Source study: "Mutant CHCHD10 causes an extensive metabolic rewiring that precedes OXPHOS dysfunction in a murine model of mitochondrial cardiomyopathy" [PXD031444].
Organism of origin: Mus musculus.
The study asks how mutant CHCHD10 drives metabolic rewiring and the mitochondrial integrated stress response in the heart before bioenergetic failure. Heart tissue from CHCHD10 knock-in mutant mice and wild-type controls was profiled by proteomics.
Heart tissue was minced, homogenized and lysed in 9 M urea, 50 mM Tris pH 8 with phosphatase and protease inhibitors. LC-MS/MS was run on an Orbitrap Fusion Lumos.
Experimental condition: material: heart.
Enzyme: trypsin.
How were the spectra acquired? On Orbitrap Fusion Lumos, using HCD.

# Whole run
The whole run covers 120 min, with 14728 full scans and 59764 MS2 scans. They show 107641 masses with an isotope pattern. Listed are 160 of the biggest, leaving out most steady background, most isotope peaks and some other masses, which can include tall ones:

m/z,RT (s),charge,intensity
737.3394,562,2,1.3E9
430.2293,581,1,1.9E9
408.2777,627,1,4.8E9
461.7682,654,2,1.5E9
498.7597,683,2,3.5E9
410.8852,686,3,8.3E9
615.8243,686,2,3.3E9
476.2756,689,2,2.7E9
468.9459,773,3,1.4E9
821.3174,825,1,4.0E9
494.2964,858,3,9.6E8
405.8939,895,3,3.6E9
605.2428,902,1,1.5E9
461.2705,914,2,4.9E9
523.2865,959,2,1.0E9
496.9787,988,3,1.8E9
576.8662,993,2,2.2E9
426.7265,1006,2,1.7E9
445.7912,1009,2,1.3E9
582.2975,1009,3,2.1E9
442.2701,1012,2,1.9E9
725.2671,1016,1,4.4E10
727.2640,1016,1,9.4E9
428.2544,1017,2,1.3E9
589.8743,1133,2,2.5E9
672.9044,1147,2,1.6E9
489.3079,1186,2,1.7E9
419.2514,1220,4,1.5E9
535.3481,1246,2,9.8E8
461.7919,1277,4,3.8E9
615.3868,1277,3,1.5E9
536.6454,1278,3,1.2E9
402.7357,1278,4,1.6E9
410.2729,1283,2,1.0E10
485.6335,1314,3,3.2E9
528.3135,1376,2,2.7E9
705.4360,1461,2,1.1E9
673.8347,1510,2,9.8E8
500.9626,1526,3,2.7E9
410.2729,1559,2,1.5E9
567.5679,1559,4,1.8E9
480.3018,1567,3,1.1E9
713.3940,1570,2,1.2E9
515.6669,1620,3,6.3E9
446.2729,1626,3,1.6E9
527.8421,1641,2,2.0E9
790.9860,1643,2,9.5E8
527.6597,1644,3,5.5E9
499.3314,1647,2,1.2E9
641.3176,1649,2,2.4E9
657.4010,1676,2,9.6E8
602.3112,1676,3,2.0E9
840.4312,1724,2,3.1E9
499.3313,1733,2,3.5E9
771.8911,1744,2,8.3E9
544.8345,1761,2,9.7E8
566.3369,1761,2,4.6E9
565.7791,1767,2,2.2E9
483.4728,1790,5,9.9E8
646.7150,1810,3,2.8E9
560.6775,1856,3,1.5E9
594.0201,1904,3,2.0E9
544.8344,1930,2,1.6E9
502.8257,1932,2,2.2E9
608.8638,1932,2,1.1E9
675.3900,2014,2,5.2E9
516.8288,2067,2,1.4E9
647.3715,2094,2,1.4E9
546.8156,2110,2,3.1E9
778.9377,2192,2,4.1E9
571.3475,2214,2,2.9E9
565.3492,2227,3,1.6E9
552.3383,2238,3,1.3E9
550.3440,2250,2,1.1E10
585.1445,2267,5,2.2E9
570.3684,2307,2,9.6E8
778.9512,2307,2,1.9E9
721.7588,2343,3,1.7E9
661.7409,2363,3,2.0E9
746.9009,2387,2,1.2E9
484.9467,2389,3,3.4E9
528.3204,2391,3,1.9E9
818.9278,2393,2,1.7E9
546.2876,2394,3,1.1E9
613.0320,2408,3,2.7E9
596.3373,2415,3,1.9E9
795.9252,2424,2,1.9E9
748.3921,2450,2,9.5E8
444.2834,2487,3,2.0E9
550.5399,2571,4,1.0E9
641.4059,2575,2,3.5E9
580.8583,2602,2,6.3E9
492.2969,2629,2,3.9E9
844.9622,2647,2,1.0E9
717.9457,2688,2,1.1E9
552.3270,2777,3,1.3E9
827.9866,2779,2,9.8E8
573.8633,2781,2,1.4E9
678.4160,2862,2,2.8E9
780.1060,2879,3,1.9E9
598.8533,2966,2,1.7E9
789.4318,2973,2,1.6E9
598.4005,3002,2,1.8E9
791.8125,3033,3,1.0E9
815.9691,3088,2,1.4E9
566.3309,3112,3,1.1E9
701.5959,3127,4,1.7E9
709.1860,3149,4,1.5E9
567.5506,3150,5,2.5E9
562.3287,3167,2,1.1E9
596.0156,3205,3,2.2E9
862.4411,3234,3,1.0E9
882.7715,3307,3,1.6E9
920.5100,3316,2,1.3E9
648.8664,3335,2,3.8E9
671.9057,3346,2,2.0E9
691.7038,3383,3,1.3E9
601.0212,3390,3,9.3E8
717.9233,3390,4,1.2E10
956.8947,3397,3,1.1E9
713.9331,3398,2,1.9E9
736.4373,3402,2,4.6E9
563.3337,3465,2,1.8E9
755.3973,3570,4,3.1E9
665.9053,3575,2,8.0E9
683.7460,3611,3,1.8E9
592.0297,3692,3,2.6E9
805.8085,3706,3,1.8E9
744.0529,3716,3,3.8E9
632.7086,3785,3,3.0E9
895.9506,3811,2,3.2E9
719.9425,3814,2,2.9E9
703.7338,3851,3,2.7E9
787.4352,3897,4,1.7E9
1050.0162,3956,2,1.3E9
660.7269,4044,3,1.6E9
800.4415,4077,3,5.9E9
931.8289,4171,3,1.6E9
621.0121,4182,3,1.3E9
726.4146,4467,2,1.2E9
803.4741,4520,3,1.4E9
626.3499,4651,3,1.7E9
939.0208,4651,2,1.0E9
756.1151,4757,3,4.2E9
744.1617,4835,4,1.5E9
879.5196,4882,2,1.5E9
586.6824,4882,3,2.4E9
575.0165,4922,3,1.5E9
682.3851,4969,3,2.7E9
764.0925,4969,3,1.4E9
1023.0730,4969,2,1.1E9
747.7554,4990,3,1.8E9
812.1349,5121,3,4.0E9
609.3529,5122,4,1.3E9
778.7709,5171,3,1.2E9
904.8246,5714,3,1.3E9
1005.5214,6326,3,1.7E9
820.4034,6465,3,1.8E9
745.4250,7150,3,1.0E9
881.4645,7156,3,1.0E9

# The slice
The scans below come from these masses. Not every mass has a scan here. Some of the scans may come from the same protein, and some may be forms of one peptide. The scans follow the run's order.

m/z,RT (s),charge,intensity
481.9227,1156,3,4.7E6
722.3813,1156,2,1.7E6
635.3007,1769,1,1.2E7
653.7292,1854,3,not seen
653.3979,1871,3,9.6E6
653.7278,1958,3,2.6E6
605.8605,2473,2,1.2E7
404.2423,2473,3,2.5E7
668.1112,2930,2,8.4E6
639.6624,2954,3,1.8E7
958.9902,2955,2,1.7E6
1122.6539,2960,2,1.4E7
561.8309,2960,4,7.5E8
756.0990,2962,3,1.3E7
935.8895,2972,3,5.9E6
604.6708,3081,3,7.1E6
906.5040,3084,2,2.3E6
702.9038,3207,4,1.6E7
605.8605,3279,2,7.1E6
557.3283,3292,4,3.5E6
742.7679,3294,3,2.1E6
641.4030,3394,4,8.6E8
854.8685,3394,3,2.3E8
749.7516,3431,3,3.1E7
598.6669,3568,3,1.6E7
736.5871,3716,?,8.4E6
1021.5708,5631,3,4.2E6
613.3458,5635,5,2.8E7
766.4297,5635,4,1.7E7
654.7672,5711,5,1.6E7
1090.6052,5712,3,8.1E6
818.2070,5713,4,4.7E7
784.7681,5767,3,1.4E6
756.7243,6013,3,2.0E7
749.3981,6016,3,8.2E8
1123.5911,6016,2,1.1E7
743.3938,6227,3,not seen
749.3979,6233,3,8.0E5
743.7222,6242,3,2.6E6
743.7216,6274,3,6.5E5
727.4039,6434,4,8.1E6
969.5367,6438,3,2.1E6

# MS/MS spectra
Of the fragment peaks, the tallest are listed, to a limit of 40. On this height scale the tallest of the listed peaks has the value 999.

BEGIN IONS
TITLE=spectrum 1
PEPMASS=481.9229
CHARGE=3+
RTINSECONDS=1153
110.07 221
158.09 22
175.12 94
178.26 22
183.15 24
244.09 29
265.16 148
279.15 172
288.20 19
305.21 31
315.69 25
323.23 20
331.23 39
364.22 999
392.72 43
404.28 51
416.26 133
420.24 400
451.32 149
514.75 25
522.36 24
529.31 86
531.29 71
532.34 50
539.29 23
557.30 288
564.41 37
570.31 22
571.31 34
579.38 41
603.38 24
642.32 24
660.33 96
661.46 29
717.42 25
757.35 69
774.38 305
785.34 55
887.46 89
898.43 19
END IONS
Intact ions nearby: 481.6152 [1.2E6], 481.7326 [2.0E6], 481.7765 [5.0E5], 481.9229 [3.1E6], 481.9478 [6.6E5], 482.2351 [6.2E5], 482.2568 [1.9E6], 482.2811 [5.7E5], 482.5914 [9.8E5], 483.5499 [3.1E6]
Ranked matches:
1) (tmtpro)-DHLNEDQLR (very strong, 99%)
Source protein: Troponin T, cardiac muscle (Tnnt2, P50752)
Identified fragments:
175.12  y1
288.20  y2
416.26  y3
531.29  y4
660.33  y5
774.38  y6
887.46  y7
420.24  b1
557.30  b2
279.15  b2(2+)
392.72  b4(2+)
514.75  b6(2+)
158.09  y1-NH3
642.32  y5-H2O
757.35  y6-NH3
539.29  b2-H2O
529.31  a2
244.09  int. NE
110.07  Imm-H
305.21  tag ion

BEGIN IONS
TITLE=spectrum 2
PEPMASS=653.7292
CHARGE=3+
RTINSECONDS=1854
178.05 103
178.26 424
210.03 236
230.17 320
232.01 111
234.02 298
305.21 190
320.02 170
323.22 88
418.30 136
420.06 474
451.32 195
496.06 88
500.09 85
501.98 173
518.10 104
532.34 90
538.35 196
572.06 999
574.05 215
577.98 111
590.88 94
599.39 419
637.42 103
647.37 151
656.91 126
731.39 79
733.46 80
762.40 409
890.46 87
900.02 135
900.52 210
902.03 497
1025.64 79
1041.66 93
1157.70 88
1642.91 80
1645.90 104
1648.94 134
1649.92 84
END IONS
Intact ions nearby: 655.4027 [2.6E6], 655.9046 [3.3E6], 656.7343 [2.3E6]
Ranked matches:
1) (tmtpro)-INDN(deam)QK(tmtpro)VSK(tmtpro) (very strong, 99%)
Source protein: Troponin T, cardiac muscle (Tnnt2, P50752)
Identified fragments:
451.32  y1
538.35  y2
637.42  y3
599.39  y5(2+)
656.91  y6(2+)
418.30  b1
532.34  b2
647.37  b3
762.40  b4
890.46  b5
590.88  y5-NH3(2+)
305.21  tag ion

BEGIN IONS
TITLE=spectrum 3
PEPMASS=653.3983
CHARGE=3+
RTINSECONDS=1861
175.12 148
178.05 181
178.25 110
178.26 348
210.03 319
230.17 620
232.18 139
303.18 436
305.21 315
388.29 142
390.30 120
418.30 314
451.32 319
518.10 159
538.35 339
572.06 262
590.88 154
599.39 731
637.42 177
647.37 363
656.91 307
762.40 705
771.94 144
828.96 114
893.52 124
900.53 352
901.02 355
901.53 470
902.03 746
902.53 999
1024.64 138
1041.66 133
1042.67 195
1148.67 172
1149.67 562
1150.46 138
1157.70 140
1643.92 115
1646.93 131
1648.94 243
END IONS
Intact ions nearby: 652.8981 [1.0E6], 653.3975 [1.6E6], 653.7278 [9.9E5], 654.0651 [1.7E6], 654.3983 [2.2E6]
Compared with scan 2, this peptide measures about 0.99 Da lighter. The peaks in common include scan 2's b1, b3, y1, y2, y3 and y5(2+).
Ranked matches:
1) (tmtpro)-INDNQK(tmtpro)VSK(tmtpro) (very strong, 99%)
Source protein: Troponin T, cardiac muscle (Tnnt2, P50752)
Identified fragments:
451.32  y1
538.35  y2
637.42  y3
599.39  y5(2+)
418.30  b1
647.37  b3
590.88  y5-NH3(2+)
390.30  a1
305.21  tag ion

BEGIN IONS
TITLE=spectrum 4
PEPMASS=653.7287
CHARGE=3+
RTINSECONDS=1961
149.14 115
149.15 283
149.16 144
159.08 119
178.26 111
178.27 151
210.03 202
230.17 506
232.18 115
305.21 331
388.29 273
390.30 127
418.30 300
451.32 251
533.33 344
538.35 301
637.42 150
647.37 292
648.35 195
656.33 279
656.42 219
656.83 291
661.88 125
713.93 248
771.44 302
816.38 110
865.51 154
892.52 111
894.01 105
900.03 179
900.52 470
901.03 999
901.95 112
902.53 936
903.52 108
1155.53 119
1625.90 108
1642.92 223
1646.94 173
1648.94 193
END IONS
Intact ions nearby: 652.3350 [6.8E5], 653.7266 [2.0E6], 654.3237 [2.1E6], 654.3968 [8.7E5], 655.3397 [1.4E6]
Same precursor as scan 2, but 2 min later. A modification may sit on another residue here, which would move the fragments between the two sites. The peaks in common include that scan's b1, y1, y2 and y3.
Ranked matches:
1) (tmtpro)-IN(deam)DNQK(tmtpro)VSK(tmtpro) (very strong, 99%)
Source protein: Troponin T, cardiac muscle (Tnnt2, P50752)
Identified fragments:
451.32  y1
538.35  y2
637.42  y3
656.42  y6(2+)
713.93  y7(2+)
771.44  y8(2+)
418.30  b1
533.33  b2
648.35  b3
661.88  b6(2+)
390.30  a1
305.21  tag ion

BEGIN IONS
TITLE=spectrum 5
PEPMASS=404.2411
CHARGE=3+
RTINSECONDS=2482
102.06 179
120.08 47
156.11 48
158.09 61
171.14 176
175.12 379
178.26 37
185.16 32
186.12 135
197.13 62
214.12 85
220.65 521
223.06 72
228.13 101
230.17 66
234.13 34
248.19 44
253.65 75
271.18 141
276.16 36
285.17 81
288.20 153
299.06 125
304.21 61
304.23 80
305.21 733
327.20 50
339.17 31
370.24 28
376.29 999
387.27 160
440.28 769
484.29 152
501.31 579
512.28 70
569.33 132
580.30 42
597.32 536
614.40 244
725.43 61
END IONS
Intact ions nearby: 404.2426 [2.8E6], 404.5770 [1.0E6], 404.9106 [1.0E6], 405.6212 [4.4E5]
Ranked matches:
1) (tmtpro)-YEINVLR (very strong, 99%)
Source protein: Troponin T, cardiac muscle (Tnnt2, P50752)
Identified fragments:
175.12  y1
288.20  y2
387.27  y3
501.31  y4
614.40  y5
597.32  b2
158.09  y1-NH3
271.18  y2-NH3
370.24  y3-NH3
484.29  y4-NH3
725.43  y6-H2O
440.28  a1
569.33  a2
186.12  int. NV-CO
214.12  int. NV
228.13  int. IN
327.20  int. INV
102.06  Imm-E
305.21  tag ion

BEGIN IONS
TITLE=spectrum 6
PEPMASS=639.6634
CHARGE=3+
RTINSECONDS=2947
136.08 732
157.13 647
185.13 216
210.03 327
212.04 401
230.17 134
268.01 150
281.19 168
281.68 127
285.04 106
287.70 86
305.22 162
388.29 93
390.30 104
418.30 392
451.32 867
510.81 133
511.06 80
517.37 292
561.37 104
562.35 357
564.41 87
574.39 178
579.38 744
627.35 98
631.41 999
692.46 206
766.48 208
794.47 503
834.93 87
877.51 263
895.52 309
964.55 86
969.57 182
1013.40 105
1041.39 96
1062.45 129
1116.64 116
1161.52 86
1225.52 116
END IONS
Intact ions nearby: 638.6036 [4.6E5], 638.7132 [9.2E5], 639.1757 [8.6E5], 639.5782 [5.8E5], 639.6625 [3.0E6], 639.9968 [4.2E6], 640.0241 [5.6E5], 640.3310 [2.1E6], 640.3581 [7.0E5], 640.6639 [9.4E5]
Ranked matches:
1) ALSNM(ox)MHFGGYIQK(tmtpro) (weak, 55%)
2) ALSNMM(ox)HFGGYIQK(tmtpro) (weak, 45%)
The site of the modification is ambiguous.
Source protein: Troponin T, cardiac muscle (Tnnt2, P50752)
Identified fragments (best match):
451.32  y1
579.38  y2
692.46  y3
969.57  y6
1116.64  y7
627.35  y8(2+)
185.13  b2
1062.45  b10
1225.52  b11
561.37  y2-H2O
562.35  y2-NH3
281.68  y2-NH3(2+)
895.52  y5-NH3
1161.52  b11-CH4SO
157.13  a2
136.08  Imm-Y
305.22  tag ion

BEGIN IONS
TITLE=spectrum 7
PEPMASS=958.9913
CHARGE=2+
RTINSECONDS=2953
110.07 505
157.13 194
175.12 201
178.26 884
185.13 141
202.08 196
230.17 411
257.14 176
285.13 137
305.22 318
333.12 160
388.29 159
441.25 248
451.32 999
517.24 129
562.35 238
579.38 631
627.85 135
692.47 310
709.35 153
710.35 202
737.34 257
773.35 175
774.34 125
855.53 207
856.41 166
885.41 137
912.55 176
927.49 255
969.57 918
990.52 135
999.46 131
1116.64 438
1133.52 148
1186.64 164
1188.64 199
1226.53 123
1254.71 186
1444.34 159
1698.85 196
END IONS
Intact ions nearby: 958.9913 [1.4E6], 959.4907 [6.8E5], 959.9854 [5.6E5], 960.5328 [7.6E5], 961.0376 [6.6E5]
Ranked matches:
1) ALSNMM(ox)HFGGYIQK(tmtpro) (moderate, 70%)
2) ALSNMMH(ox)FGGYIQK(tmtpro) (very weak, 15%)
3) ALSNM(ox)MHFGGYIQK(tmtpro) (very weak, 10%)
The site of the modification is ambiguous.
Source protein: Troponin T, cardiac muscle (Tnnt2, P50752)
Identified fragments (best match):
451.32  y1
579.38  y2
692.47  y3
855.53  y4
912.55  y5
969.57  y6
1116.64  y7
185.13  b2
517.24  b5
562.35  y2-NH3
737.34  b7-CH4SO
157.13  a2
202.08  int. SN
257.14  int. HF-CO
285.13  int. HF
333.12  int. SNM
110.07  Imm-H
305.22  tag ion

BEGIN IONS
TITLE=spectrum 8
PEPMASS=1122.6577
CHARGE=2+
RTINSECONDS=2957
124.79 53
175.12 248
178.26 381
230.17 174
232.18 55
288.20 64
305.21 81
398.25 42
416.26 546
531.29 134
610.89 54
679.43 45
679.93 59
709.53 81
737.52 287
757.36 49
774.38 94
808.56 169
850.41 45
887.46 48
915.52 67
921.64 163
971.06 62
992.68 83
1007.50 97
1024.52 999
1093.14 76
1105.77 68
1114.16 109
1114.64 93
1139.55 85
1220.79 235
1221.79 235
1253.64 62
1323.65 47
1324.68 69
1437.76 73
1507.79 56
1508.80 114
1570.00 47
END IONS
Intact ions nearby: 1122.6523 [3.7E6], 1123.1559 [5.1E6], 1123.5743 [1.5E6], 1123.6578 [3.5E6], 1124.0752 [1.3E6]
Compared with scan 1, this peptide measures about 800.55 Da heavier. Shared peaks include scan 1's y1, y2, y3, y4, y6 and y7. Moved by the same mass, divided by the ion's charge: scan 1's b1 to 1220.79 (b6 here), b2(2+) to 679.43 (b7(2+) here).
Ranked matches:
1) (tmtpro)-K(tmtpro)ALAIDHLNEDQLR (very strong, 99%)
Source protein: Troponin T, cardiac muscle (Tnnt2, P50752)
Identified fragments:
175.12  y1
288.20  y2
416.26  y3
531.29  y4
774.38  y6
887.46  y7
1024.52  y8
1139.55  y9
1507.79  y13
737.52  b1
808.56  b2
921.64  b3
992.68  b4
1105.77  b5
1220.79  b6
679.43  b7(2+)
398.25  y3-H2O
1007.50  y8-NH3
709.53  a1
305.21  tag ion
1221.79  b6+i

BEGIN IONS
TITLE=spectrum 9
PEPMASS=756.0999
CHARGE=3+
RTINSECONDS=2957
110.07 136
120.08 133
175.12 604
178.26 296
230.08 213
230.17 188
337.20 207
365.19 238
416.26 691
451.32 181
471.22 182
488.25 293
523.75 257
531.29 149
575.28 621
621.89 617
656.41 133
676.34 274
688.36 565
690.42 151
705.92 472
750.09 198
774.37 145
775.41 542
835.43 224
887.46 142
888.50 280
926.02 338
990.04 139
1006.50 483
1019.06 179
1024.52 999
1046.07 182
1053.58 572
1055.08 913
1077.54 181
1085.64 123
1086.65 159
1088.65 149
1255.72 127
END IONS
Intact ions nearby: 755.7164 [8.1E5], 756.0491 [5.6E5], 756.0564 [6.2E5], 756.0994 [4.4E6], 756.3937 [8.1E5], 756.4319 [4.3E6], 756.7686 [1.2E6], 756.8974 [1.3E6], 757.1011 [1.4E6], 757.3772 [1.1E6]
Relative to scan 8, this peptide measures about 21.98 Da heavier. Recurring here: that scan's y1, y3, y4, y6, y7 and y8. Moved by the same mass, divided by the ion's charge: that scan's b7(2+) to 690.42.
Ranked matches:
1) (tmtpro)-K(tmtpro)ALAIDHLNEDQLR plus a sodium ion in place of a proton (+21.982 Da), site not determined (strong, 90%)
Source protein: Troponin T, cardiac muscle (Tnnt2, P50752)
Identified fragments:
175.12  y1
416.26  y3
531.29  y4
774.37  y6
887.46  y7
1024.52  y8
621.89  b6(2+)
690.42  b7(2+)
926.02  b11(2+)
990.04  b12(2+)
1006.50  y8-H2O
750.09  precursor-H2O(3+)
365.19  int. HLN
110.07  Imm-H

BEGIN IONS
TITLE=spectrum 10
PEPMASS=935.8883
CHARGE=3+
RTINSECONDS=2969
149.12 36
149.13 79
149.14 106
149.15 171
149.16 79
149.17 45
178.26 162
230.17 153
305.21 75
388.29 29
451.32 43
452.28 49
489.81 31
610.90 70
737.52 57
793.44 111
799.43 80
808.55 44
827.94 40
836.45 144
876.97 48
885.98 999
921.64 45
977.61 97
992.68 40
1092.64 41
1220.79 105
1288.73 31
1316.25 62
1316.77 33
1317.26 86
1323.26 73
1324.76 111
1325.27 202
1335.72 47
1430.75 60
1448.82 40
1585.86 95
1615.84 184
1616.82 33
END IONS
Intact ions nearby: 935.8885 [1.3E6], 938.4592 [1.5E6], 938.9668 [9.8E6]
Compared with scan 8, the neutral mass is about 561.34 Da heavier. Recurring here: that scan's b1, b2, b3, b4 and b6. Shifted by that mass: scan 8's y3 to 977.61 (y5 here), y4 to 1092.64 (y6 here), y6 to 1335.72 (y8 here), y7 to 1448.82 (y9 here), y8 to 1585.86 (y10 here).
Ranked matches:
1) (tmtpro)-K(tmtpro)ALAIDHLNEDQLREK(tmtpro) (very strong, 99%)
Source protein: Troponin T, cardiac muscle (Tnnt2, P50752)
Identified fragments:
451.32  y1
977.61  y5
1092.64  y6
1335.72  y8
1448.82  y9
1585.86  y10
793.44  y10(2+)
737.52  b1
808.55  b2
921.64  b3
992.68  b4
1220.79  b6
610.90  b6(2+)
305.21  tag ion

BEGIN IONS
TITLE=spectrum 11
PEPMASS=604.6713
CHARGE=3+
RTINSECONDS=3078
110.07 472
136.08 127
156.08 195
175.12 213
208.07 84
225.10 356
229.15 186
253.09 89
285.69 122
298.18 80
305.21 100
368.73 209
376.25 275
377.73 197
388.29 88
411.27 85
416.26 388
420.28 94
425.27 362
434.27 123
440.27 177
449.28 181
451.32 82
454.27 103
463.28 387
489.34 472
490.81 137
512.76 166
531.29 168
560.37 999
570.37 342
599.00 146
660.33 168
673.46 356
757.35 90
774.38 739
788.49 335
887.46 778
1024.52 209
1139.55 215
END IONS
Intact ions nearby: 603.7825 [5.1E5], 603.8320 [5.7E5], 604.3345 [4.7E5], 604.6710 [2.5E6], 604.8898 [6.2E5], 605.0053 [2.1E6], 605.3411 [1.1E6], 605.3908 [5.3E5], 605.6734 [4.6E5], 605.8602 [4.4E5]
Compared with scan 1, the neutral mass is about 368.25 Da heavier. Recurring here: scan 1's y1, y3, y4, y5, y6 and y7. Moved by the same mass, divided by the ion's charge: scan 1's b1 to 788.49 (b5 here), b2(2+) to 463.28 (b6(2+) here).
Ranked matches:
1) (tmtpro)-ALAIDHLNEDQLR (very strong, 99%)
Source protein: Troponin T, cardiac muscle (Tnnt2, P50752)
Identified fragments:
175.12  y1
416.26  y3
531.29  y4
660.33  y5
774.38  y6
887.46  y7
1024.52  y8
512.76  y8(2+)
1139.55  y9
376.25  b1
489.34  b2
560.37  b3
673.46  b4
788.49  b5
463.28  b6(2+)
757.35  y6-NH3
454.27  b6-H2O(2+)
225.10  int. DH-CO
253.09  int. DH
110.07  Imm-H
305.21  tag ion

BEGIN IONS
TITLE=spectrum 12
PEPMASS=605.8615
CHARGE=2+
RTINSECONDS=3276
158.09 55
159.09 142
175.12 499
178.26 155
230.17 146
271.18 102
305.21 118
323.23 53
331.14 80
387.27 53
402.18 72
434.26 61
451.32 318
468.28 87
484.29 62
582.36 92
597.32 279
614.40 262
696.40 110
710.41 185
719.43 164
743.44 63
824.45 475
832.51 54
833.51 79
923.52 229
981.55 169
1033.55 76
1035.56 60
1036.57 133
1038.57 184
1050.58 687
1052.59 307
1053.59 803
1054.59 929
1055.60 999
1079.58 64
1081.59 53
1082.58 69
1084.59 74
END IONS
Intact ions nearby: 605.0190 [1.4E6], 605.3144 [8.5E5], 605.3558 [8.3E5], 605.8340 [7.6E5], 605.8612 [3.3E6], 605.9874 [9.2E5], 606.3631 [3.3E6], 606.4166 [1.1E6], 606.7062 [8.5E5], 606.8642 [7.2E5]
Same neutral mass as scan 5, in a different charge state, but 13 min later. Shared peaks include scan 5's b2, y1, y3 and y5.
Ranked matches:
1) (tmtpro)-YEINVLR (very strong, 99%)
Source protein: Troponin T, cardiac muscle (Tnnt2, P50752)
Identified fragments:
175.12  y1
387.27  y3
614.40  y5
743.44  y6
468.28  b1
597.32  b2
710.41  b3
824.45  b4
923.52  b5
158.09  y1-NH3
271.18  y2-NH3
484.29  y4-NH3
305.21  tag ion

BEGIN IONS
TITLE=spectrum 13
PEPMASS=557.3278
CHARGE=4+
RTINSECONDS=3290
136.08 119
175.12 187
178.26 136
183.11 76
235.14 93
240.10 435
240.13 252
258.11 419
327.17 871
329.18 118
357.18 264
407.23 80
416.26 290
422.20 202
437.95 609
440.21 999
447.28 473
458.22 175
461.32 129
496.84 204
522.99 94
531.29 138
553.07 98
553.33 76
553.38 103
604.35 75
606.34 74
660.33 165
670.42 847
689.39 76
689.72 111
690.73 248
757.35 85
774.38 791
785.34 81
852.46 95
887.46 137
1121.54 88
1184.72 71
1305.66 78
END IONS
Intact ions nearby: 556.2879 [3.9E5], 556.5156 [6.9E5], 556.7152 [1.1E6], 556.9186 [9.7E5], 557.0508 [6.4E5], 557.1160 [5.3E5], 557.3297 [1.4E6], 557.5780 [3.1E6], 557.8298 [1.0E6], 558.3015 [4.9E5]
Against scan 8, this peptide measures about 18.02 Da lighter. The peaks in common include scan 8's y1, y3, y4, y6 and y7. Moved by the same mass, divided by the ion's charge: that scan's b7(2+) to 670.42, y9 to 1121.54.
Ranked matches:
1) (tmtpro)-K(tmtpro)ALAID(-h2o)HLNEDQLR (strong, 90%)
Source protein: Troponin T, cardiac muscle (Tnnt2, P50752)
Identified fragments:
175.12  y1
416.26  y3
531.29  y4
660.33  y5
774.38  y6
887.46  y7
1121.54  y9
1305.66  y11
327.17  y11(4+)
461.32  b3(2+)
496.84  b4(2+)
553.38  b5(2+)
670.42  b7(2+)
447.28  b7(3+)
522.99  b9(3+)
604.35  b11(3+)
757.35  y6-NH3
553.07  precursor-NH3(4+)
357.18  int. LNE
553.33  precursor-NH3(4+)+i

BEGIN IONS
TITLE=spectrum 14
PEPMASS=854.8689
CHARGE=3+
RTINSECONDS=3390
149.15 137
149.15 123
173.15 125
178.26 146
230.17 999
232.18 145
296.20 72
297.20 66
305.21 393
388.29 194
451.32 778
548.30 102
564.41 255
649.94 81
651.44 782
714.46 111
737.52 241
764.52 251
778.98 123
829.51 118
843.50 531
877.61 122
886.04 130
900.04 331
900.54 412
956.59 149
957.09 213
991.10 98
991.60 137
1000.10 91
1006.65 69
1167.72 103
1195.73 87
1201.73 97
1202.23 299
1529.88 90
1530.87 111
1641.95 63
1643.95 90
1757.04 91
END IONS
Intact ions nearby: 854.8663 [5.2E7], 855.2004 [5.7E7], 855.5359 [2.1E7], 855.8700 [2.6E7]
Ranked matches:
1) (tmtpro)-K(tmtpro)K(tmtpro)EEEELISLK(tmtpro) (very strong, 99%)
Source protein: Troponin T, cardiac muscle (Tnnt2, P50752)
Identified fragments:
451.32  y1
564.41  y2
651.44  y3
764.52  y4
877.61  y5
1006.65  y6
737.52  b1
649.94  b3(2+)
714.46  b4(2+)
778.98  b5(2+)
843.50  b6(2+)
900.04  b7(2+)
956.59  b8(2+)
1000.10  b9(2+)
991.10  b9-H2O(2+)
991.60  b9-NH3(2+)
305.21  tag ion
900.54  b7(2+)+i
957.09  b8(2+)+i

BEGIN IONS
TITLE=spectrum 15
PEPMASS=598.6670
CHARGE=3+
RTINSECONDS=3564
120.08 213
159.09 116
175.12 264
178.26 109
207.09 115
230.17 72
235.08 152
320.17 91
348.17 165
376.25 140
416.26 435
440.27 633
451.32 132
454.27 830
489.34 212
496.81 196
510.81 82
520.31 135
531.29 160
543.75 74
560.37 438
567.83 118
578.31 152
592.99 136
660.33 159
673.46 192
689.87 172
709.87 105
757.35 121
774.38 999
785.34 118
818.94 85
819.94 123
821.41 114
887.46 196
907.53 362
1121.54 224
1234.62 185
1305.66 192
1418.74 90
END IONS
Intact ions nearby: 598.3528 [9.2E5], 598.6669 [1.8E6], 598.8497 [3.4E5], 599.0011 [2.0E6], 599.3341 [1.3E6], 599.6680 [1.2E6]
Compared with scan 11, the neutral mass is about 18.01 Da lighter. Recurring here: scan 11's b3, b4, y1, y3, y4, y5, y6 and y7. Moved by the same mass, divided by the ion's charge: scan 11's b6(2+) to 454.27, y9 to 1121.54.
Ranked matches:
1) (tmtpro)-ALAID(-h2o)HLNEDQLR (strong, 90%)
Source protein: Troponin T, cardiac muscle (Tnnt2, P50752)
Identified fragments:
175.12  y1
416.26  y3
531.29  y4
660.33  y5
774.38  y6
887.46  y7
1121.54  y9
1234.62  y10
1305.66  y11
1418.74  y12
709.87  y12(2+)
376.25  b1
489.34  b2
560.37  b3
673.46  b4
907.53  b6
454.27  b6(2+)
510.81  b7(2+)
567.83  b8(2+)
689.87  b10(2+)
757.35  y6-NH3
592.99  precursor-NH3(3+)
207.09  int. D(-h2o)H-CO
235.08  int. D(-h2o)H
348.17  int. ID(-h2o)H

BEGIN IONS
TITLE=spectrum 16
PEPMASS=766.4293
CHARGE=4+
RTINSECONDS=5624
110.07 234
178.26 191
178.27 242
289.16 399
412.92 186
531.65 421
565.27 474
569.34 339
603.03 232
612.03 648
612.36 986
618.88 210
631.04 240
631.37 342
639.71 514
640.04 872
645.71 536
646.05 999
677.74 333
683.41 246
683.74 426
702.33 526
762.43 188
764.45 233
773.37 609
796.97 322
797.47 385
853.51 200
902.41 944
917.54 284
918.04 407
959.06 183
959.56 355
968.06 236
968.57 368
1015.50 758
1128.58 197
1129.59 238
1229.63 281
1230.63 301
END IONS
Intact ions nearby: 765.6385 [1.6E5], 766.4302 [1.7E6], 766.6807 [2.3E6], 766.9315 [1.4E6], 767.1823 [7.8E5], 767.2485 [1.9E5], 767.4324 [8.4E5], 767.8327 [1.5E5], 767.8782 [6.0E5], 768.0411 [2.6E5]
Ranked matches:
1) (tmtpro)-RVEK(tmtpro)DLNELQTLIEAHFENR (very strong, 99%)
Source protein: Troponin T, cardiac muscle (Tnnt2, P50752)
Identified fragments:
289.16  y2
565.27  y4
702.33  y5
773.37  y6
902.41  y7
1015.50  y8
1128.58  y9
1229.63  y10
618.88  b5(2+)
412.92  b5(3+)
796.97  b8(2+)
531.65  b8(3+)
853.51  b9(2+)
569.34  b9(3+)
917.54  b10(2+)
612.03  b10(3+)
968.06  b11(2+)
645.71  b11(3+)
683.41  b12(3+)
959.06  b11-H2O(2+)
959.56  b11-NH3(2+)
110.07  Imm-H
612.36  b10(3+)+i
646.05  b11(3+)+i
683.74  b12(3+)+i
797.47  b8(2+)+i
918.04  b10(2+)+i
968.57  b11(2+)+i
1129.59  y9+i
1230.63  y10+i

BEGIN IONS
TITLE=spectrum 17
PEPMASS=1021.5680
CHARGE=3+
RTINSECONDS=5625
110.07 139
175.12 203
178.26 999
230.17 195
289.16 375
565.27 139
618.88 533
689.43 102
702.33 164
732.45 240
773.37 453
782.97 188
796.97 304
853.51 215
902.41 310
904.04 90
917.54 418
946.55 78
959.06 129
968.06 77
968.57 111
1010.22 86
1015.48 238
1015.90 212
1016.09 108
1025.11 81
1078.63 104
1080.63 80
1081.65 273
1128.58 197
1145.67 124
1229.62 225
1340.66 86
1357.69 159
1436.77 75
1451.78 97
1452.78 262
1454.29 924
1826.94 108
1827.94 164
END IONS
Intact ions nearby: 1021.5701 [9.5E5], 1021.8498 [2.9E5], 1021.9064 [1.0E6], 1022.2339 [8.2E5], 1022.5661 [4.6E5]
The same neutral mass as scan 16, in a different charge state and at about the same time. Recurring here: scan 16's b11(2+), y2, y4, y5, y6, y7, y9 and y10.
Ranked matches:
1) (tmtpro)-RVEK(tmtpro)DLNELQTLIEAHFENR (very strong, 99%)
Source protein: Troponin T, cardiac muscle (Tnnt2, P50752)
Identified fragments:
175.12  y1
289.16  y2
565.27  y4
702.33  y5
773.37  y6
902.41  y7
1128.58  y9
1229.62  y10
1357.69  y11
1826.94  y15
689.43  b3
618.88  b5(2+)
732.45  b7(2+)
796.97  b8(2+)
853.51  b9(2+)
917.54  b10(2+)
968.06  b11(2+)
1145.67  b14(2+)
1340.66  y11-NH3
959.06  b11-H2O(2+)
1016.09  b12-NH3(2+)
1015.90  precursor-NH3(3+)
110.07  Imm-H
968.57  b11(2+)+i
1827.94  y15+i

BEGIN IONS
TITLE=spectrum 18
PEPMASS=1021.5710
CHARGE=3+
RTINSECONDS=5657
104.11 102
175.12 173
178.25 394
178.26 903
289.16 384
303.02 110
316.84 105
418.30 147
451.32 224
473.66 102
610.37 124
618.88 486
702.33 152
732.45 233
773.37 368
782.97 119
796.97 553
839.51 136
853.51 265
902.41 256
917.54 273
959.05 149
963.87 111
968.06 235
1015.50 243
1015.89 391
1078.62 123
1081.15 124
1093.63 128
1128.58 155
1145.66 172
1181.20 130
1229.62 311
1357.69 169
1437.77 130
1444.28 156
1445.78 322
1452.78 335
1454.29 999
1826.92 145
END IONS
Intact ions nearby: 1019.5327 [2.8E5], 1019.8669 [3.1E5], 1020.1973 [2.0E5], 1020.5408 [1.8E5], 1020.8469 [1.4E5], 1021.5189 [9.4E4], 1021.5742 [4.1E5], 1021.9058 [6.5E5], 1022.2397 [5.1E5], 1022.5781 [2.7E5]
The same neutral mass as scan 16, at another charge. Recurring here: that scan's b11(2+), y2, y5, y6, y7, y8, y9 and y10.
Ranked matches:
1) (tmtpro)-RVEK(tmtpro)DLNELQTLIEAHFENR (very strong, 99%)
Source protein: Troponin T, cardiac muscle (Tnnt2, P50752)
Identified fragments:
175.12  y1
289.16  y2
702.33  y5
773.37  y6
902.41  y7
1015.50  y8
1128.58  y9
1229.62  y10
1357.69  y11
1826.92  y15
618.88  b5(2+)
732.45  b7(2+)
796.97  b8(2+)
853.51  b9(2+)
917.54  b10(2+)
968.06  b11(2+)
1081.15  b13(2+)
1145.66  b14(2+)
1181.20  b15(2+)
1452.78  y12-H2O
610.37  b5-NH3(2+)
959.05  b11-H2O(2+)
1015.89  precursor-NH3(3+)

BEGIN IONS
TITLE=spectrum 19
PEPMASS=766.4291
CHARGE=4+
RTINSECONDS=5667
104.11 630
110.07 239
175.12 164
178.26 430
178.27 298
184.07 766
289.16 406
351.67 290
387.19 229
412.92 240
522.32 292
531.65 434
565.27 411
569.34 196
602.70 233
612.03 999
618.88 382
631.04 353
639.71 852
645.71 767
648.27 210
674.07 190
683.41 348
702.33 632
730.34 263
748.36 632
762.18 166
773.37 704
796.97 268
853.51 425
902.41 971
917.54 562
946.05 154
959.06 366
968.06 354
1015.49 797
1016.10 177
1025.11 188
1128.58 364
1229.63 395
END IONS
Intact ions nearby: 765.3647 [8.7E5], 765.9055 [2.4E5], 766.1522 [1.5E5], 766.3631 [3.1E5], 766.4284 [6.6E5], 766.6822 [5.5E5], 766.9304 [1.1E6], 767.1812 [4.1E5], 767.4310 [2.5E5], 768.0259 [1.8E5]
The same precursor as scan 16. Shared peaks include that scan's y2, y4, y5, y6, y7, y8, y9 and y10.
Ranked matches:
1) (tmtpro)-RVEK(tmtpro)DLNELQTLIEAHFENR (very strong, 99%)
Source protein: Troponin T, cardiac muscle (Tnnt2, P50752)
Identified fragments:
175.12  y1
289.16  y2
565.27  y4
702.33  y5
351.67  y5(2+)
773.37  y6
387.19  y6(2+)
902.41  y7
1015.49  y8
1128.58  y9
1229.63  y10
618.88  b5(2+)
412.92  b5(3+)
796.97  b8(2+)
531.65  b8(3+)
853.51  b9(2+)
569.34  b9(3+)
917.54  b10(2+)
612.03  b10(3+)
968.06  b11(2+)
645.71  b11(3+)
683.41  b12(3+)
959.06  b11-H2O(2+)
1016.10  b12-NH3(2+)
762.18  precursor-NH3(4+)
110.07  Imm-H

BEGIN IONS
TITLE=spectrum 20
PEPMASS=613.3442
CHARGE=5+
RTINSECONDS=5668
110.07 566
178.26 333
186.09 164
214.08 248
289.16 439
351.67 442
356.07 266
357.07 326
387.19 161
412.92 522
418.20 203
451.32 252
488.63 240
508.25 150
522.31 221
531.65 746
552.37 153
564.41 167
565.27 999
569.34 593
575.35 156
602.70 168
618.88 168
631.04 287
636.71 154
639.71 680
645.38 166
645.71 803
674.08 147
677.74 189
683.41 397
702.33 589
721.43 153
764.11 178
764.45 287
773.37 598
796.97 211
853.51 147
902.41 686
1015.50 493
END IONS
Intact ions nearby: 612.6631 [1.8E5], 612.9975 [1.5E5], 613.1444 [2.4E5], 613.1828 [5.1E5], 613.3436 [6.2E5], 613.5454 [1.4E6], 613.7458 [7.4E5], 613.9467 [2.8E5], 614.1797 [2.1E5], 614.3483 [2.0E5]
Same neutral mass as scan 17, at another charge. The peaks in common include scan 17's b5(2+), b8(2+), b9(2+), y2, y4, y5, y6 and y7.
Ranked matches:
1) (tmtpro)-RVEK(tmtpro)DLNELQTLIEAHFENR (very strong, 99%)
Source protein: Troponin T, cardiac muscle (Tnnt2, P50752)
Identified fragments:
289.16  y2
418.20  y3
565.27  y4
702.33  y5
351.67  y5(2+)
773.37  y6
387.19  y6(2+)
902.41  y7
1015.50  y8
508.25  y8(2+)
618.88  b5(2+)
412.92  b5(3+)
488.63  b7(3+)
796.97  b8(2+)
531.65  b8(3+)
853.51  b9(2+)
569.34  b9(3+)
645.71  b11(3+)
683.41  b12(3+)
764.11  b14(3+)
552.37  b4-H2O(2+)
110.07  Imm-H
764.45  b14(3+)+i

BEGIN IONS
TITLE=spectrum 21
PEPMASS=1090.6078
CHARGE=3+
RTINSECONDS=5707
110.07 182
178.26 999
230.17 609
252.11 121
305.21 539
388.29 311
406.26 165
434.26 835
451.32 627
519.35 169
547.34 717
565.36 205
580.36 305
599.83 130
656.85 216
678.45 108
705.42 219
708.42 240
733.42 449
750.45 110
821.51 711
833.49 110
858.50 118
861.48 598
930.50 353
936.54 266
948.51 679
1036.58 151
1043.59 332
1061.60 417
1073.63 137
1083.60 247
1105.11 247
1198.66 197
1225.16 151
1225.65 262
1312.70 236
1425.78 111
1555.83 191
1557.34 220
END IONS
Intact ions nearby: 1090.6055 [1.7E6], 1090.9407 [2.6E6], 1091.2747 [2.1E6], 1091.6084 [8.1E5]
Ranked matches:
1) (tmtpro)-ELWQSIHNLEAEK(tmtpro)FDLQEK(tmtpro) (very strong, 99%)
Source protein: Troponin T, cardiac muscle (Tnnt2, P50752)
Identified fragments:
451.32  y1
580.36  y2
708.42  y3
821.51  y4
936.54  y5
1083.60  y6
858.50  y9(2+)
1036.58  y12(2+)
1105.11  y13(2+)
434.26  b1
547.34  b2
733.42  b3
861.48  b4
948.51  b5
1061.60  b6
1198.66  b7
599.83  b7(2+)
1312.70  b8
656.85  b8(2+)
1425.78  b9
1225.16  b15(2+)
930.50  b5-H2O
1043.59  b6-H2O
406.26  a1
519.35  a2
705.42  a3
833.49  a4
252.11  int. HN
110.07  Imm-H
305.21  tag ion
1225.65  b15(2+)+i

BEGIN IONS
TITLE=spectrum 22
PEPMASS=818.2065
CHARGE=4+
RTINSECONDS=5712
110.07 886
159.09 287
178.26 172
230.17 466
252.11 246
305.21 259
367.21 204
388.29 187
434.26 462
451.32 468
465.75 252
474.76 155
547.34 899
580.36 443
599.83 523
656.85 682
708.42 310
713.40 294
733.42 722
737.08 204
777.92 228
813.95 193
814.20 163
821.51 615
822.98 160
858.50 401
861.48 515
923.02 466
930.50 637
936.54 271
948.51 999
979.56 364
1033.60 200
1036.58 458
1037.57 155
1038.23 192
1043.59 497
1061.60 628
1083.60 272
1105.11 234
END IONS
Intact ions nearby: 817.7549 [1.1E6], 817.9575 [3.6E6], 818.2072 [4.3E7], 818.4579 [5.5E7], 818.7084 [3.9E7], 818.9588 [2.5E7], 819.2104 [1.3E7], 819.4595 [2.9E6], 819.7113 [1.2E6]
The same neutral mass as scan 21, at another charge and at about the same time. The peaks in common include scan 21's y2, y3, y4, y5, y6, y9(2+), y12(2+) and y13(2+).
Ranked matches:
1) (tmtpro)-ELWQSIHNLEAEK(tmtpro)FDLQEK(tmtpro) (very strong, 99%)
Source protein: Troponin T, cardiac muscle (Tnnt2, P50752)
Identified fragments:
451.32  y1
580.36  y2
708.42  y3
821.51  y4
936.54  y5
1083.60  y6
822.98  y8(2+)
858.50  y9(2+)
923.02  y10(2+)
979.56  y11(2+)
1036.58  y12(2+)
1105.11  y13(2+)
737.08  y13(3+)
434.26  b1
547.34  b2
733.42  b3
861.48  b4
948.51  b5
1061.60  b6
599.83  b7(2+)
656.85  b8(2+)
713.40  b9(2+)
777.92  b10(2+)
930.50  b5-H2O
1043.59  b6-H2O
1033.60  a6
813.95  precursor-NH3(4+)
252.11  int. HN
110.07  Imm-H
159.09  Imm-W
305.21  tag ion
814.20  precursor-NH3(4+)+i

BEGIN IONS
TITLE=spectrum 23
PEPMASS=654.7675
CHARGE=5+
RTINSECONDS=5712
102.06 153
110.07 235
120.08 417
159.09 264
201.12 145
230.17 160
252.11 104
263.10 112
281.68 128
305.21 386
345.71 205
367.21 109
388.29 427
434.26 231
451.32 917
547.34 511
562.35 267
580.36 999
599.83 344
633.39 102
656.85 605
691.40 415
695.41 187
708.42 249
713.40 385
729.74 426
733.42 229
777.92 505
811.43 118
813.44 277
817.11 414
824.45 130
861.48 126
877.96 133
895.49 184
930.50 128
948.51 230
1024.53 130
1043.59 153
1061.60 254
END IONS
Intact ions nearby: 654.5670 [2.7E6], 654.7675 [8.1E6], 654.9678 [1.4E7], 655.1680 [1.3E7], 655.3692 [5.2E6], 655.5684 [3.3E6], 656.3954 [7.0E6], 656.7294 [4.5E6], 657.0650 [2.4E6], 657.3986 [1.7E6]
The same neutral mass as scan 21, at another charge and at about the same time. Shared peaks include that scan's b4, b5, b6, b7(2+), b8(2+), y1, y2 and y3.
Ranked matches:
1) (tmtpro)-ELWQSIHNLEAEK(tmtpro)FDLQEK(tmtpro) (very strong, 99%)
Source protein: Troponin T, cardiac muscle (Tnnt2, P50752)
Identified fragments:
451.32  y1
580.36  y2
708.42  y3
691.40  y12(3+)
434.26  b1
547.34  b2
733.42  b3
861.48  b4
948.51  b5
1061.60  b6
599.83  b7(2+)
656.85  b8(2+)
713.40  b9(2+)
777.92  b10(2+)
813.44  b11(2+)
877.96  b12(2+)
729.74  b13(3+)
817.11  b15(3+)
562.35  y2-H2O
281.68  y2-H2O(2+)
345.71  y3-H2O(2+)
930.50  b5-H2O
1043.59  b6-H2O
201.12  int. SI
252.11  int. HN
263.10  int. FD
633.39  int. AEK(tmtpro)
824.45  int. EK(tmtpro)FD
102.06  Imm-E
110.07  Imm-H
120.08  Imm-F
159.09  Imm-W
305.21  tag ion

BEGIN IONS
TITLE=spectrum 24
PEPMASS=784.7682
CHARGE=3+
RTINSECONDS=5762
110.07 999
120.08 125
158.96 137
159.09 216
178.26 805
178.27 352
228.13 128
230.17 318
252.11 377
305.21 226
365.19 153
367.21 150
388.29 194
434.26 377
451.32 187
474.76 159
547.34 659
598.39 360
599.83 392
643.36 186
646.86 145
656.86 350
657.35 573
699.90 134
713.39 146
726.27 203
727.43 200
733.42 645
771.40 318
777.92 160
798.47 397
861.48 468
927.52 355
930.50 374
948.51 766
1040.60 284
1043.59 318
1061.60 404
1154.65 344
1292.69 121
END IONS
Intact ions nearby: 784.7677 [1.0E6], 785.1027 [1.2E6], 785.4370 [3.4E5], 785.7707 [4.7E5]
Relative to scan 22, the neutral mass is about 917.51 Da lighter. Recurring here: that scan's b3, b4, b5, b6, b7(2+), b8(2+), b9(2+) and b10(2+).
Ranked matches:
1) (tmtpro)-ELWQSIHNLEAEK(tmtpro)F (very strong, 99%)
Source protein: Troponin T, cardiac muscle (Tnnt2, P50752)
Identified fragments:
598.39  y2
727.43  y3
798.47  y4
927.52  y5
1040.60  y6
1154.65  y7
434.26  b1
547.34  b2
733.42  b3
861.48  b4
948.51  b5
1061.60  b6
599.83  b7(2+)
656.86  b8(2+)
713.39  b9(2+)
777.92  b10(2+)
930.50  b5-H2O
1043.59  b6-H2O
228.13  int. NL
252.11  int. HN
365.19  int. IHN
110.07  Imm-H
120.08  Imm-F
159.09  Imm-W
305.21  tag ion

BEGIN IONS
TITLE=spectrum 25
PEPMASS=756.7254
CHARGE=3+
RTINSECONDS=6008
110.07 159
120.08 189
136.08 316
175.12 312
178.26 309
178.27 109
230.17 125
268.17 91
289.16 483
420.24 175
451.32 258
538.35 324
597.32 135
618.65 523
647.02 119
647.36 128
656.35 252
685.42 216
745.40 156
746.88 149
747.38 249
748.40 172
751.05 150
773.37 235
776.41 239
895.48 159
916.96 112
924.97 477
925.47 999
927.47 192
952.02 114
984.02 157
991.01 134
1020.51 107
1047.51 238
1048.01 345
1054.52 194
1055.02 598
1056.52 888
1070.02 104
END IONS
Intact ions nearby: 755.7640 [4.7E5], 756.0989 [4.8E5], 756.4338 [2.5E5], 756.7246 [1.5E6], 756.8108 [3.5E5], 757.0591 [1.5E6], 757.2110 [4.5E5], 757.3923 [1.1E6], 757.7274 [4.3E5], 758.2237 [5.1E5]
Ranked matches: unassigned

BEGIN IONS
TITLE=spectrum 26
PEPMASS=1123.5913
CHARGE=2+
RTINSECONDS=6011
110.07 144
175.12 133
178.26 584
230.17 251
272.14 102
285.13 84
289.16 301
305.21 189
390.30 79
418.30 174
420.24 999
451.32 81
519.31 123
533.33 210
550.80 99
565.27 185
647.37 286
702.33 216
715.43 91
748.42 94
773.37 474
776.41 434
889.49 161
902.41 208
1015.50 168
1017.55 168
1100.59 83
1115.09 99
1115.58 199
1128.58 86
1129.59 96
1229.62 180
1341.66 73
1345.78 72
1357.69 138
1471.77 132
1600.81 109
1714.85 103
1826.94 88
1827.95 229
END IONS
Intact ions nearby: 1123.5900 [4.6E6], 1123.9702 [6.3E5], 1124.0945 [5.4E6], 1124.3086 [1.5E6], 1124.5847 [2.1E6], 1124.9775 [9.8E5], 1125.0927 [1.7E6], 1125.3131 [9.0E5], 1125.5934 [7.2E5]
Against scan 17, the neutral mass is about 816.51 Da lighter. The peaks in common include that scan's y4, y5, y6, y7, y9, y10, y11 and y15.
Ranked matches:
1) (tmtpro)-DLNELQTLIEAHFENR (very strong, 99%)
Source protein: Troponin T, cardiac muscle (Tnnt2, P50752)
Identified fragments:
175.12  y1
289.16  y2
565.27  y4
702.33  y5
773.37  y6
902.41  y7
1015.50  y8
1128.58  y9
1229.62  y10
1357.69  y11
1826.94  y15
420.24  b1
533.33  b2
647.37  b3
776.41  b4
889.49  b5
1017.55  b6
272.14  y2-NH3
1100.59  b7-H2O
748.42  a4
1115.09  precursor-NH3(2+)
285.13  int. HF
110.07  Imm-H
305.21  tag ion
1129.59  y9+i

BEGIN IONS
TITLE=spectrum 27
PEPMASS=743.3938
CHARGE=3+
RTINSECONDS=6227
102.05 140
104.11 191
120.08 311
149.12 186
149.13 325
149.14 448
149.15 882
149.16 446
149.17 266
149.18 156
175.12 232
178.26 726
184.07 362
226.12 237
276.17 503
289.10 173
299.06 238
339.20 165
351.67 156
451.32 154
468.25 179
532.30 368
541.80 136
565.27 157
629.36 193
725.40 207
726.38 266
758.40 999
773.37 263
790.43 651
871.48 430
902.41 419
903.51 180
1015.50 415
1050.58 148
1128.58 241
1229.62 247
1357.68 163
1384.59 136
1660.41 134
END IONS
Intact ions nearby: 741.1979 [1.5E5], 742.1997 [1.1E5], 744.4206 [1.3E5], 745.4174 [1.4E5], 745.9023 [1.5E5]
Against scan 26, this peptide measures about 18.01 Da lighter. Shared peaks include scan 26's y1, y4, y6, y7, y8, y9, y10 and y11. Shifted by that mass: that scan's b3 to 629.36, b4 to 758.40, b5 to 871.48.
Ranked matches:
1) (tmtpro)-D(-h2o)LNELQTLIEAHFENR (strong, 85%)
Source protein: Troponin T, cardiac muscle (Tnnt2, P50752)
Identified fragments:
175.12  y1
565.27  y4
351.67  y5(2+)
773.37  y6
902.41  y7
1015.50  y8
1128.58  y9
1229.62  y10
1357.68  y11
629.36  b3
758.40  b4
871.48  b5
102.05  Imm-E
120.08  Imm-F

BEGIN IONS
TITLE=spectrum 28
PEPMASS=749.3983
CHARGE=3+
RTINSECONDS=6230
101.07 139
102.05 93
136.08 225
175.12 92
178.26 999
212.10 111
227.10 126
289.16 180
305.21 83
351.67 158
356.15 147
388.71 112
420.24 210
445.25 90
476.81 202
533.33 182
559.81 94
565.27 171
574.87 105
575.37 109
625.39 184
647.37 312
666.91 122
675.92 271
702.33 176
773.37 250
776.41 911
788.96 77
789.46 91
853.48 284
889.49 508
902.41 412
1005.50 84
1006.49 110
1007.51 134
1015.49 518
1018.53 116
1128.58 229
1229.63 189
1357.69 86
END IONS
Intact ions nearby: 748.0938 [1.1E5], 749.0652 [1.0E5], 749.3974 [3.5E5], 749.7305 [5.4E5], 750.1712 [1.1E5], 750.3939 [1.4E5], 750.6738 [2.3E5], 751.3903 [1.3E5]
Same neutral mass as scan 26, at another charge, but 4 min later. Recurring here: that scan's y4, y5, y6, y7, y8, y9, y10 and y11.
Ranked matches:
1) (tmtpro)-DLNELQTLIEAHFENR (very strong, 99%)
Source protein: Troponin T, cardiac muscle (Tnnt2, P50752)
Identified fragments:
175.12  y1
289.16  y2
565.27  y4
702.33  y5
351.67  y5(2+)
773.37  y6
902.41  y7
1015.49  y8
1128.58  y9
1229.63  y10
1357.69  y11
420.24  b1
533.33  b2
647.37  b3
776.41  b4
889.49  b5
101.07  Imm-Q
102.05  Imm-E
305.21  tag ion

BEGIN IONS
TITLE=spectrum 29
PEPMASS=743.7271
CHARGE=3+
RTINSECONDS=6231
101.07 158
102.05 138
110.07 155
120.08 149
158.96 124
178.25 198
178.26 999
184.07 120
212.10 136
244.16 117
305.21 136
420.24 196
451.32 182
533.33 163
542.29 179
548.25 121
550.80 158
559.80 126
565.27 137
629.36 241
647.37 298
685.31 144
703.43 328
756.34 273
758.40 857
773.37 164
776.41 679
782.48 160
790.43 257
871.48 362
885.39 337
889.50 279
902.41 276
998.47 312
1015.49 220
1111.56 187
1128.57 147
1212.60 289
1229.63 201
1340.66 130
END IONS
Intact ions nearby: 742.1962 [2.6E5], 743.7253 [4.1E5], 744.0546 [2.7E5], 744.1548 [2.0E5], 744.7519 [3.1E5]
Ranked matches: none found

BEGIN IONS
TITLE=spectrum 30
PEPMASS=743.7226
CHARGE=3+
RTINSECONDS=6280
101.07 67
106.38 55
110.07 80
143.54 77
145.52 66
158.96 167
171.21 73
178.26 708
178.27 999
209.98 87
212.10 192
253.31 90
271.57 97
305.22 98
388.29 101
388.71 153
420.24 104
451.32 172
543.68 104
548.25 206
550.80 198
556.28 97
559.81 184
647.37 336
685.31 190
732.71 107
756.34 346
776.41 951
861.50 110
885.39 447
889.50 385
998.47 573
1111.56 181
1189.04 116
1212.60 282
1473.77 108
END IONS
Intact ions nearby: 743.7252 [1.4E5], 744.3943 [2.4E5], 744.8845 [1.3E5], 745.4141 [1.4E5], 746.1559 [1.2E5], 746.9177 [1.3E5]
Against scan 26, the neutral mass is about 17.02 Da lighter. Shared peaks include scan 26's b1, b3, b4 and b5. Shifted by that mass: scan 26's y4 to 548.25, y5 to 685.31, y6 to 756.34, y7 to 885.39, y8 to 998.47.
Ranked matches:
1) (tmtpro)-DLNELQTLIEAHFEN(-nh3)R (moderate, 70%)
Source protein: Troponin T, cardiac muscle (Tnnt2, P50752), if the peptide is right
Identified fragments:
548.25  y4
685.31  y5
756.34  y6
885.39  y7
998.47  y8
1111.56  y9
556.28  y9(2+)
1212.60  y10
420.24  b1
647.37  b3
776.41  b4
889.50  b5
861.50  a5
101.07  Imm-Q
110.07  Imm-H
305.22  tag ion

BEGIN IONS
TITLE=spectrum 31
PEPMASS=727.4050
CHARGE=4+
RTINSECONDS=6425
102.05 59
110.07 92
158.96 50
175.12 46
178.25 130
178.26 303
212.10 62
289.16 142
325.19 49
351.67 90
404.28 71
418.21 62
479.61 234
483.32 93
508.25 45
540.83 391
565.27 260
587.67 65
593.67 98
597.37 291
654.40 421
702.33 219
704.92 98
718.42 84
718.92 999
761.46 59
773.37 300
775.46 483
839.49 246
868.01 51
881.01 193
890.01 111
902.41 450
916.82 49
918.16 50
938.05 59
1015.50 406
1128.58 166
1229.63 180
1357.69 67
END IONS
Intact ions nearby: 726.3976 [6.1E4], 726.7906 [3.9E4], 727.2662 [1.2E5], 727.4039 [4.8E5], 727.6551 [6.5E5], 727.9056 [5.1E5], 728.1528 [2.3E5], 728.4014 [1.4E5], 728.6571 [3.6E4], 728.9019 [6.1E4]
Against scan 17, this peptide measures about 156.09 Da lighter. Shared peaks include scan 17's y2, y4, y5, y6, y7, y9, y10 and y11. Shifted by that mass, divided by the ion's charge: that scan's b5(2+) to 540.83 (b4(2+) here), b7(2+) to 654.40 (b6(2+) here), b8(2+) to 718.92 (b7(2+) here), b9(2+) to 775.46 (b8(2+) here), b10(2+) to 839.49 (b9(2+) here).
Ranked matches:
1) (tmtpro)-VEK(tmtpro)DLNELQTLIEAHFENR (very strong, 99%)
Source protein: Troponin T, cardiac muscle (Tnnt2, P50752)
Identified fragments:
175.12  y1
289.16  y2
418.21  y3
565.27  y4
702.33  y5
351.67  y5(2+)
773.37  y6
902.41  y7
1015.50  y8
508.25  y8(2+)
1128.58  y9
1229.63  y10
1357.69  y11
404.28  b1
483.32  b3(2+)
540.83  b4(2+)
597.37  b5(2+)
654.40  b6(2+)
718.92  b7(2+)
775.46  b8(2+)
839.49  b9(2+)
890.01  b10(2+)
881.01  b10-H2O(2+)
938.05  b11-NH3(2+)
102.05  Imm-E
110.07  Imm-H

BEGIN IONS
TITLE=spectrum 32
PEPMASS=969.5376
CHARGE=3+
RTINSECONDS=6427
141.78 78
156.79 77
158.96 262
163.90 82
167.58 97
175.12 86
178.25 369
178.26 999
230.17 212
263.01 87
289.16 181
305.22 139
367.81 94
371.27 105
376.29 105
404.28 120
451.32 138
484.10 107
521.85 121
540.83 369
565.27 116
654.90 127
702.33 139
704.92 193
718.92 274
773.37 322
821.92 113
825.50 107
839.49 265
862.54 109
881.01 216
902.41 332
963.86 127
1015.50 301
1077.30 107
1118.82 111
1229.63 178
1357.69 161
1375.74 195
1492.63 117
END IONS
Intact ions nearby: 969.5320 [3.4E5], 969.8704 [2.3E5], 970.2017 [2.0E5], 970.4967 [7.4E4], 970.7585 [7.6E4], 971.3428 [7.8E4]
The same neutral mass as scan 31, in a different charge state and at about the same time. The peaks in common include that scan's y2, y4, y5, y6, y7, y8, y10 and y11.
Ranked matches:
1) (tmtpro)-VEK(tmtpro)DLNELQTLIEAHFENR (very strong, 99%)
Source protein: Troponin T, cardiac muscle (Tnnt2, P50752)
Identified fragments:
175.12  y1
289.16  y2
565.27  y4
702.33  y5
773.37  y6
902.41  y7
1015.50  y8
1229.63  y10
1357.69  y11
404.28  b1
540.83  b4(2+)
718.92  b7(2+)
839.49  b9(2+)
881.01  b10-H2O(2+)
376.29  a1
963.86  precursor-NH3(3+)
305.22  tag ion

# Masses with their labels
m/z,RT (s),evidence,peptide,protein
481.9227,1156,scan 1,(tmtpro)-DHLNEDQLR,Tnnt2
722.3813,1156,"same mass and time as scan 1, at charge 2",(tmtpro)-DHLNEDQLR,Tnnt2
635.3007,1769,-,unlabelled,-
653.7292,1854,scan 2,(tmtpro)-INDN(deam)QK(tmtpro)VSK(tmtpro),Tnnt2
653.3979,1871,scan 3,(tmtpro)-INDNQK(tmtpro)VSK(tmtpro),Tnnt2
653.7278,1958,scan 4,(tmtpro)-IN(deam)DNQK(tmtpro)VSK(tmtpro),Tnnt2
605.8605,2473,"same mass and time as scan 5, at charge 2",(tmtpro)-YEINVLR,Tnnt2
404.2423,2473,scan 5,(tmtpro)-YEINVLR,Tnnt2
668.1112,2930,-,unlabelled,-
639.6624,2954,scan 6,ALSNM(ox)MHFGGYIQK(tmtpro) (site uncertain),Tnnt2
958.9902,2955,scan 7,ALSNMM(ox)HFGGYIQK(tmtpro) (site uncertain),Tnnt2
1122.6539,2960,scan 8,(tmtpro)-K(tmtpro)ALAIDHLNEDQLR,Tnnt2
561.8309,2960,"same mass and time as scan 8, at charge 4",(tmtpro)-K(tmtpro)ALAIDHLNEDQLR,Tnnt2
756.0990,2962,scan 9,"(tmtpro)-K(tmtpro)ALAIDHLNEDQLR plus a sodium ion in place of a proton (+21.982 Da), site not determined",Tnnt2
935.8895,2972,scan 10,(tmtpro)-K(tmtpro)ALAIDHLNEDQLREK(tmtpro),Tnnt2
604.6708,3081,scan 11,(tmtpro)-ALAIDHLNEDQLR,Tnnt2
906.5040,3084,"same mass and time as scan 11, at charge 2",(tmtpro)-ALAIDHLNEDQLR,Tnnt2
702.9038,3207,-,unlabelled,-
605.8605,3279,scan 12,(tmtpro)-YEINVLR,Tnnt2
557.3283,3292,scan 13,(tmtpro)-K(tmtpro)ALAID(-h2o)HLNEDQLR,Tnnt2
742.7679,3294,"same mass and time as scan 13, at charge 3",(tmtpro)-K(tmtpro)ALAID(-h2o)HLNEDQLR,Tnnt2
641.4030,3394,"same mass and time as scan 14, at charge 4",(tmtpro)-K(tmtpro)K(tmtpro)EEEELISLK(tmtpro),Tnnt2
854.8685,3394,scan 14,(tmtpro)-K(tmtpro)K(tmtpro)EEEELISLK(tmtpro),Tnnt2
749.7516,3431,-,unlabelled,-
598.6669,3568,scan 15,(tmtpro)-ALAID(-h2o)HLNEDQLR,Tnnt2
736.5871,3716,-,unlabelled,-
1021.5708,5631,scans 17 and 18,(tmtpro)-RVEK(tmtpro)DLNELQTLIEAHFENR,Tnnt2
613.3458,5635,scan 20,(tmtpro)-RVEK(tmtpro)DLNELQTLIEAHFENR,Tnnt2
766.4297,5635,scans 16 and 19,(tmtpro)-RVEK(tmtpro)DLNELQTLIEAHFENR,Tnnt2
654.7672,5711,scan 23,(tmtpro)-ELWQSIHNLEAEK(tmtpro)FDLQEK(tmtpro),Tnnt2
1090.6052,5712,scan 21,(tmtpro)-ELWQSIHNLEAEK(tmtpro)FDLQEK(tmtpro),Tnnt2
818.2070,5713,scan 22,(tmtpro)-ELWQSIHNLEAEK(tmtpro)FDLQEK(tmtpro),Tnnt2
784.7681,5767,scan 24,(tmtpro)-ELWQSIHNLEAEK(tmtpro)F,Tnnt2
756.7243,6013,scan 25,unlabelled,-
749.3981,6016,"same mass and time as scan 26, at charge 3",(tmtpro)-DLNELQTLIEAHFENR,Tnnt2
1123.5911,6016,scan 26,(tmtpro)-DLNELQTLIEAHFENR,Tnnt2
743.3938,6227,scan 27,(tmtpro)-D(-h2o)LNELQTLIEAHFENR,Tnnt2
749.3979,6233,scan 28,(tmtpro)-DLNELQTLIEAHFENR,Tnnt2
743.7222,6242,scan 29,unlabelled,-
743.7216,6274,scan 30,(tmtpro)-DLNELQTLIEAHFEN(-nh3)R (uncertain),"Tnnt2, if the peptide is right"
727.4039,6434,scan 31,(tmtpro)-VEK(tmtpro)DLNELQTLIEAHFENR,Tnnt2
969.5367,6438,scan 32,(tmtpro)-VEK(tmtpro)DLNELQTLIEAHFENR,Tnnt2

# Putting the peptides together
- Scans 1, 2, 3, 4, 5, 6, 7, 8, 9, 10, 11, 12, 13, 14, 15, 16, 17, 18, 19, 20, 21, 22, 23, 24, 26, 27, 28, 31 and 32: 13 peptides of Troponin T, cardiac muscle (Tnnt2, P50752). These scans cover residues 107-137, 190-203, 230-245, 248-266, 272-278 and 281-289 of its 301 residues. Scan 30 may belong here too.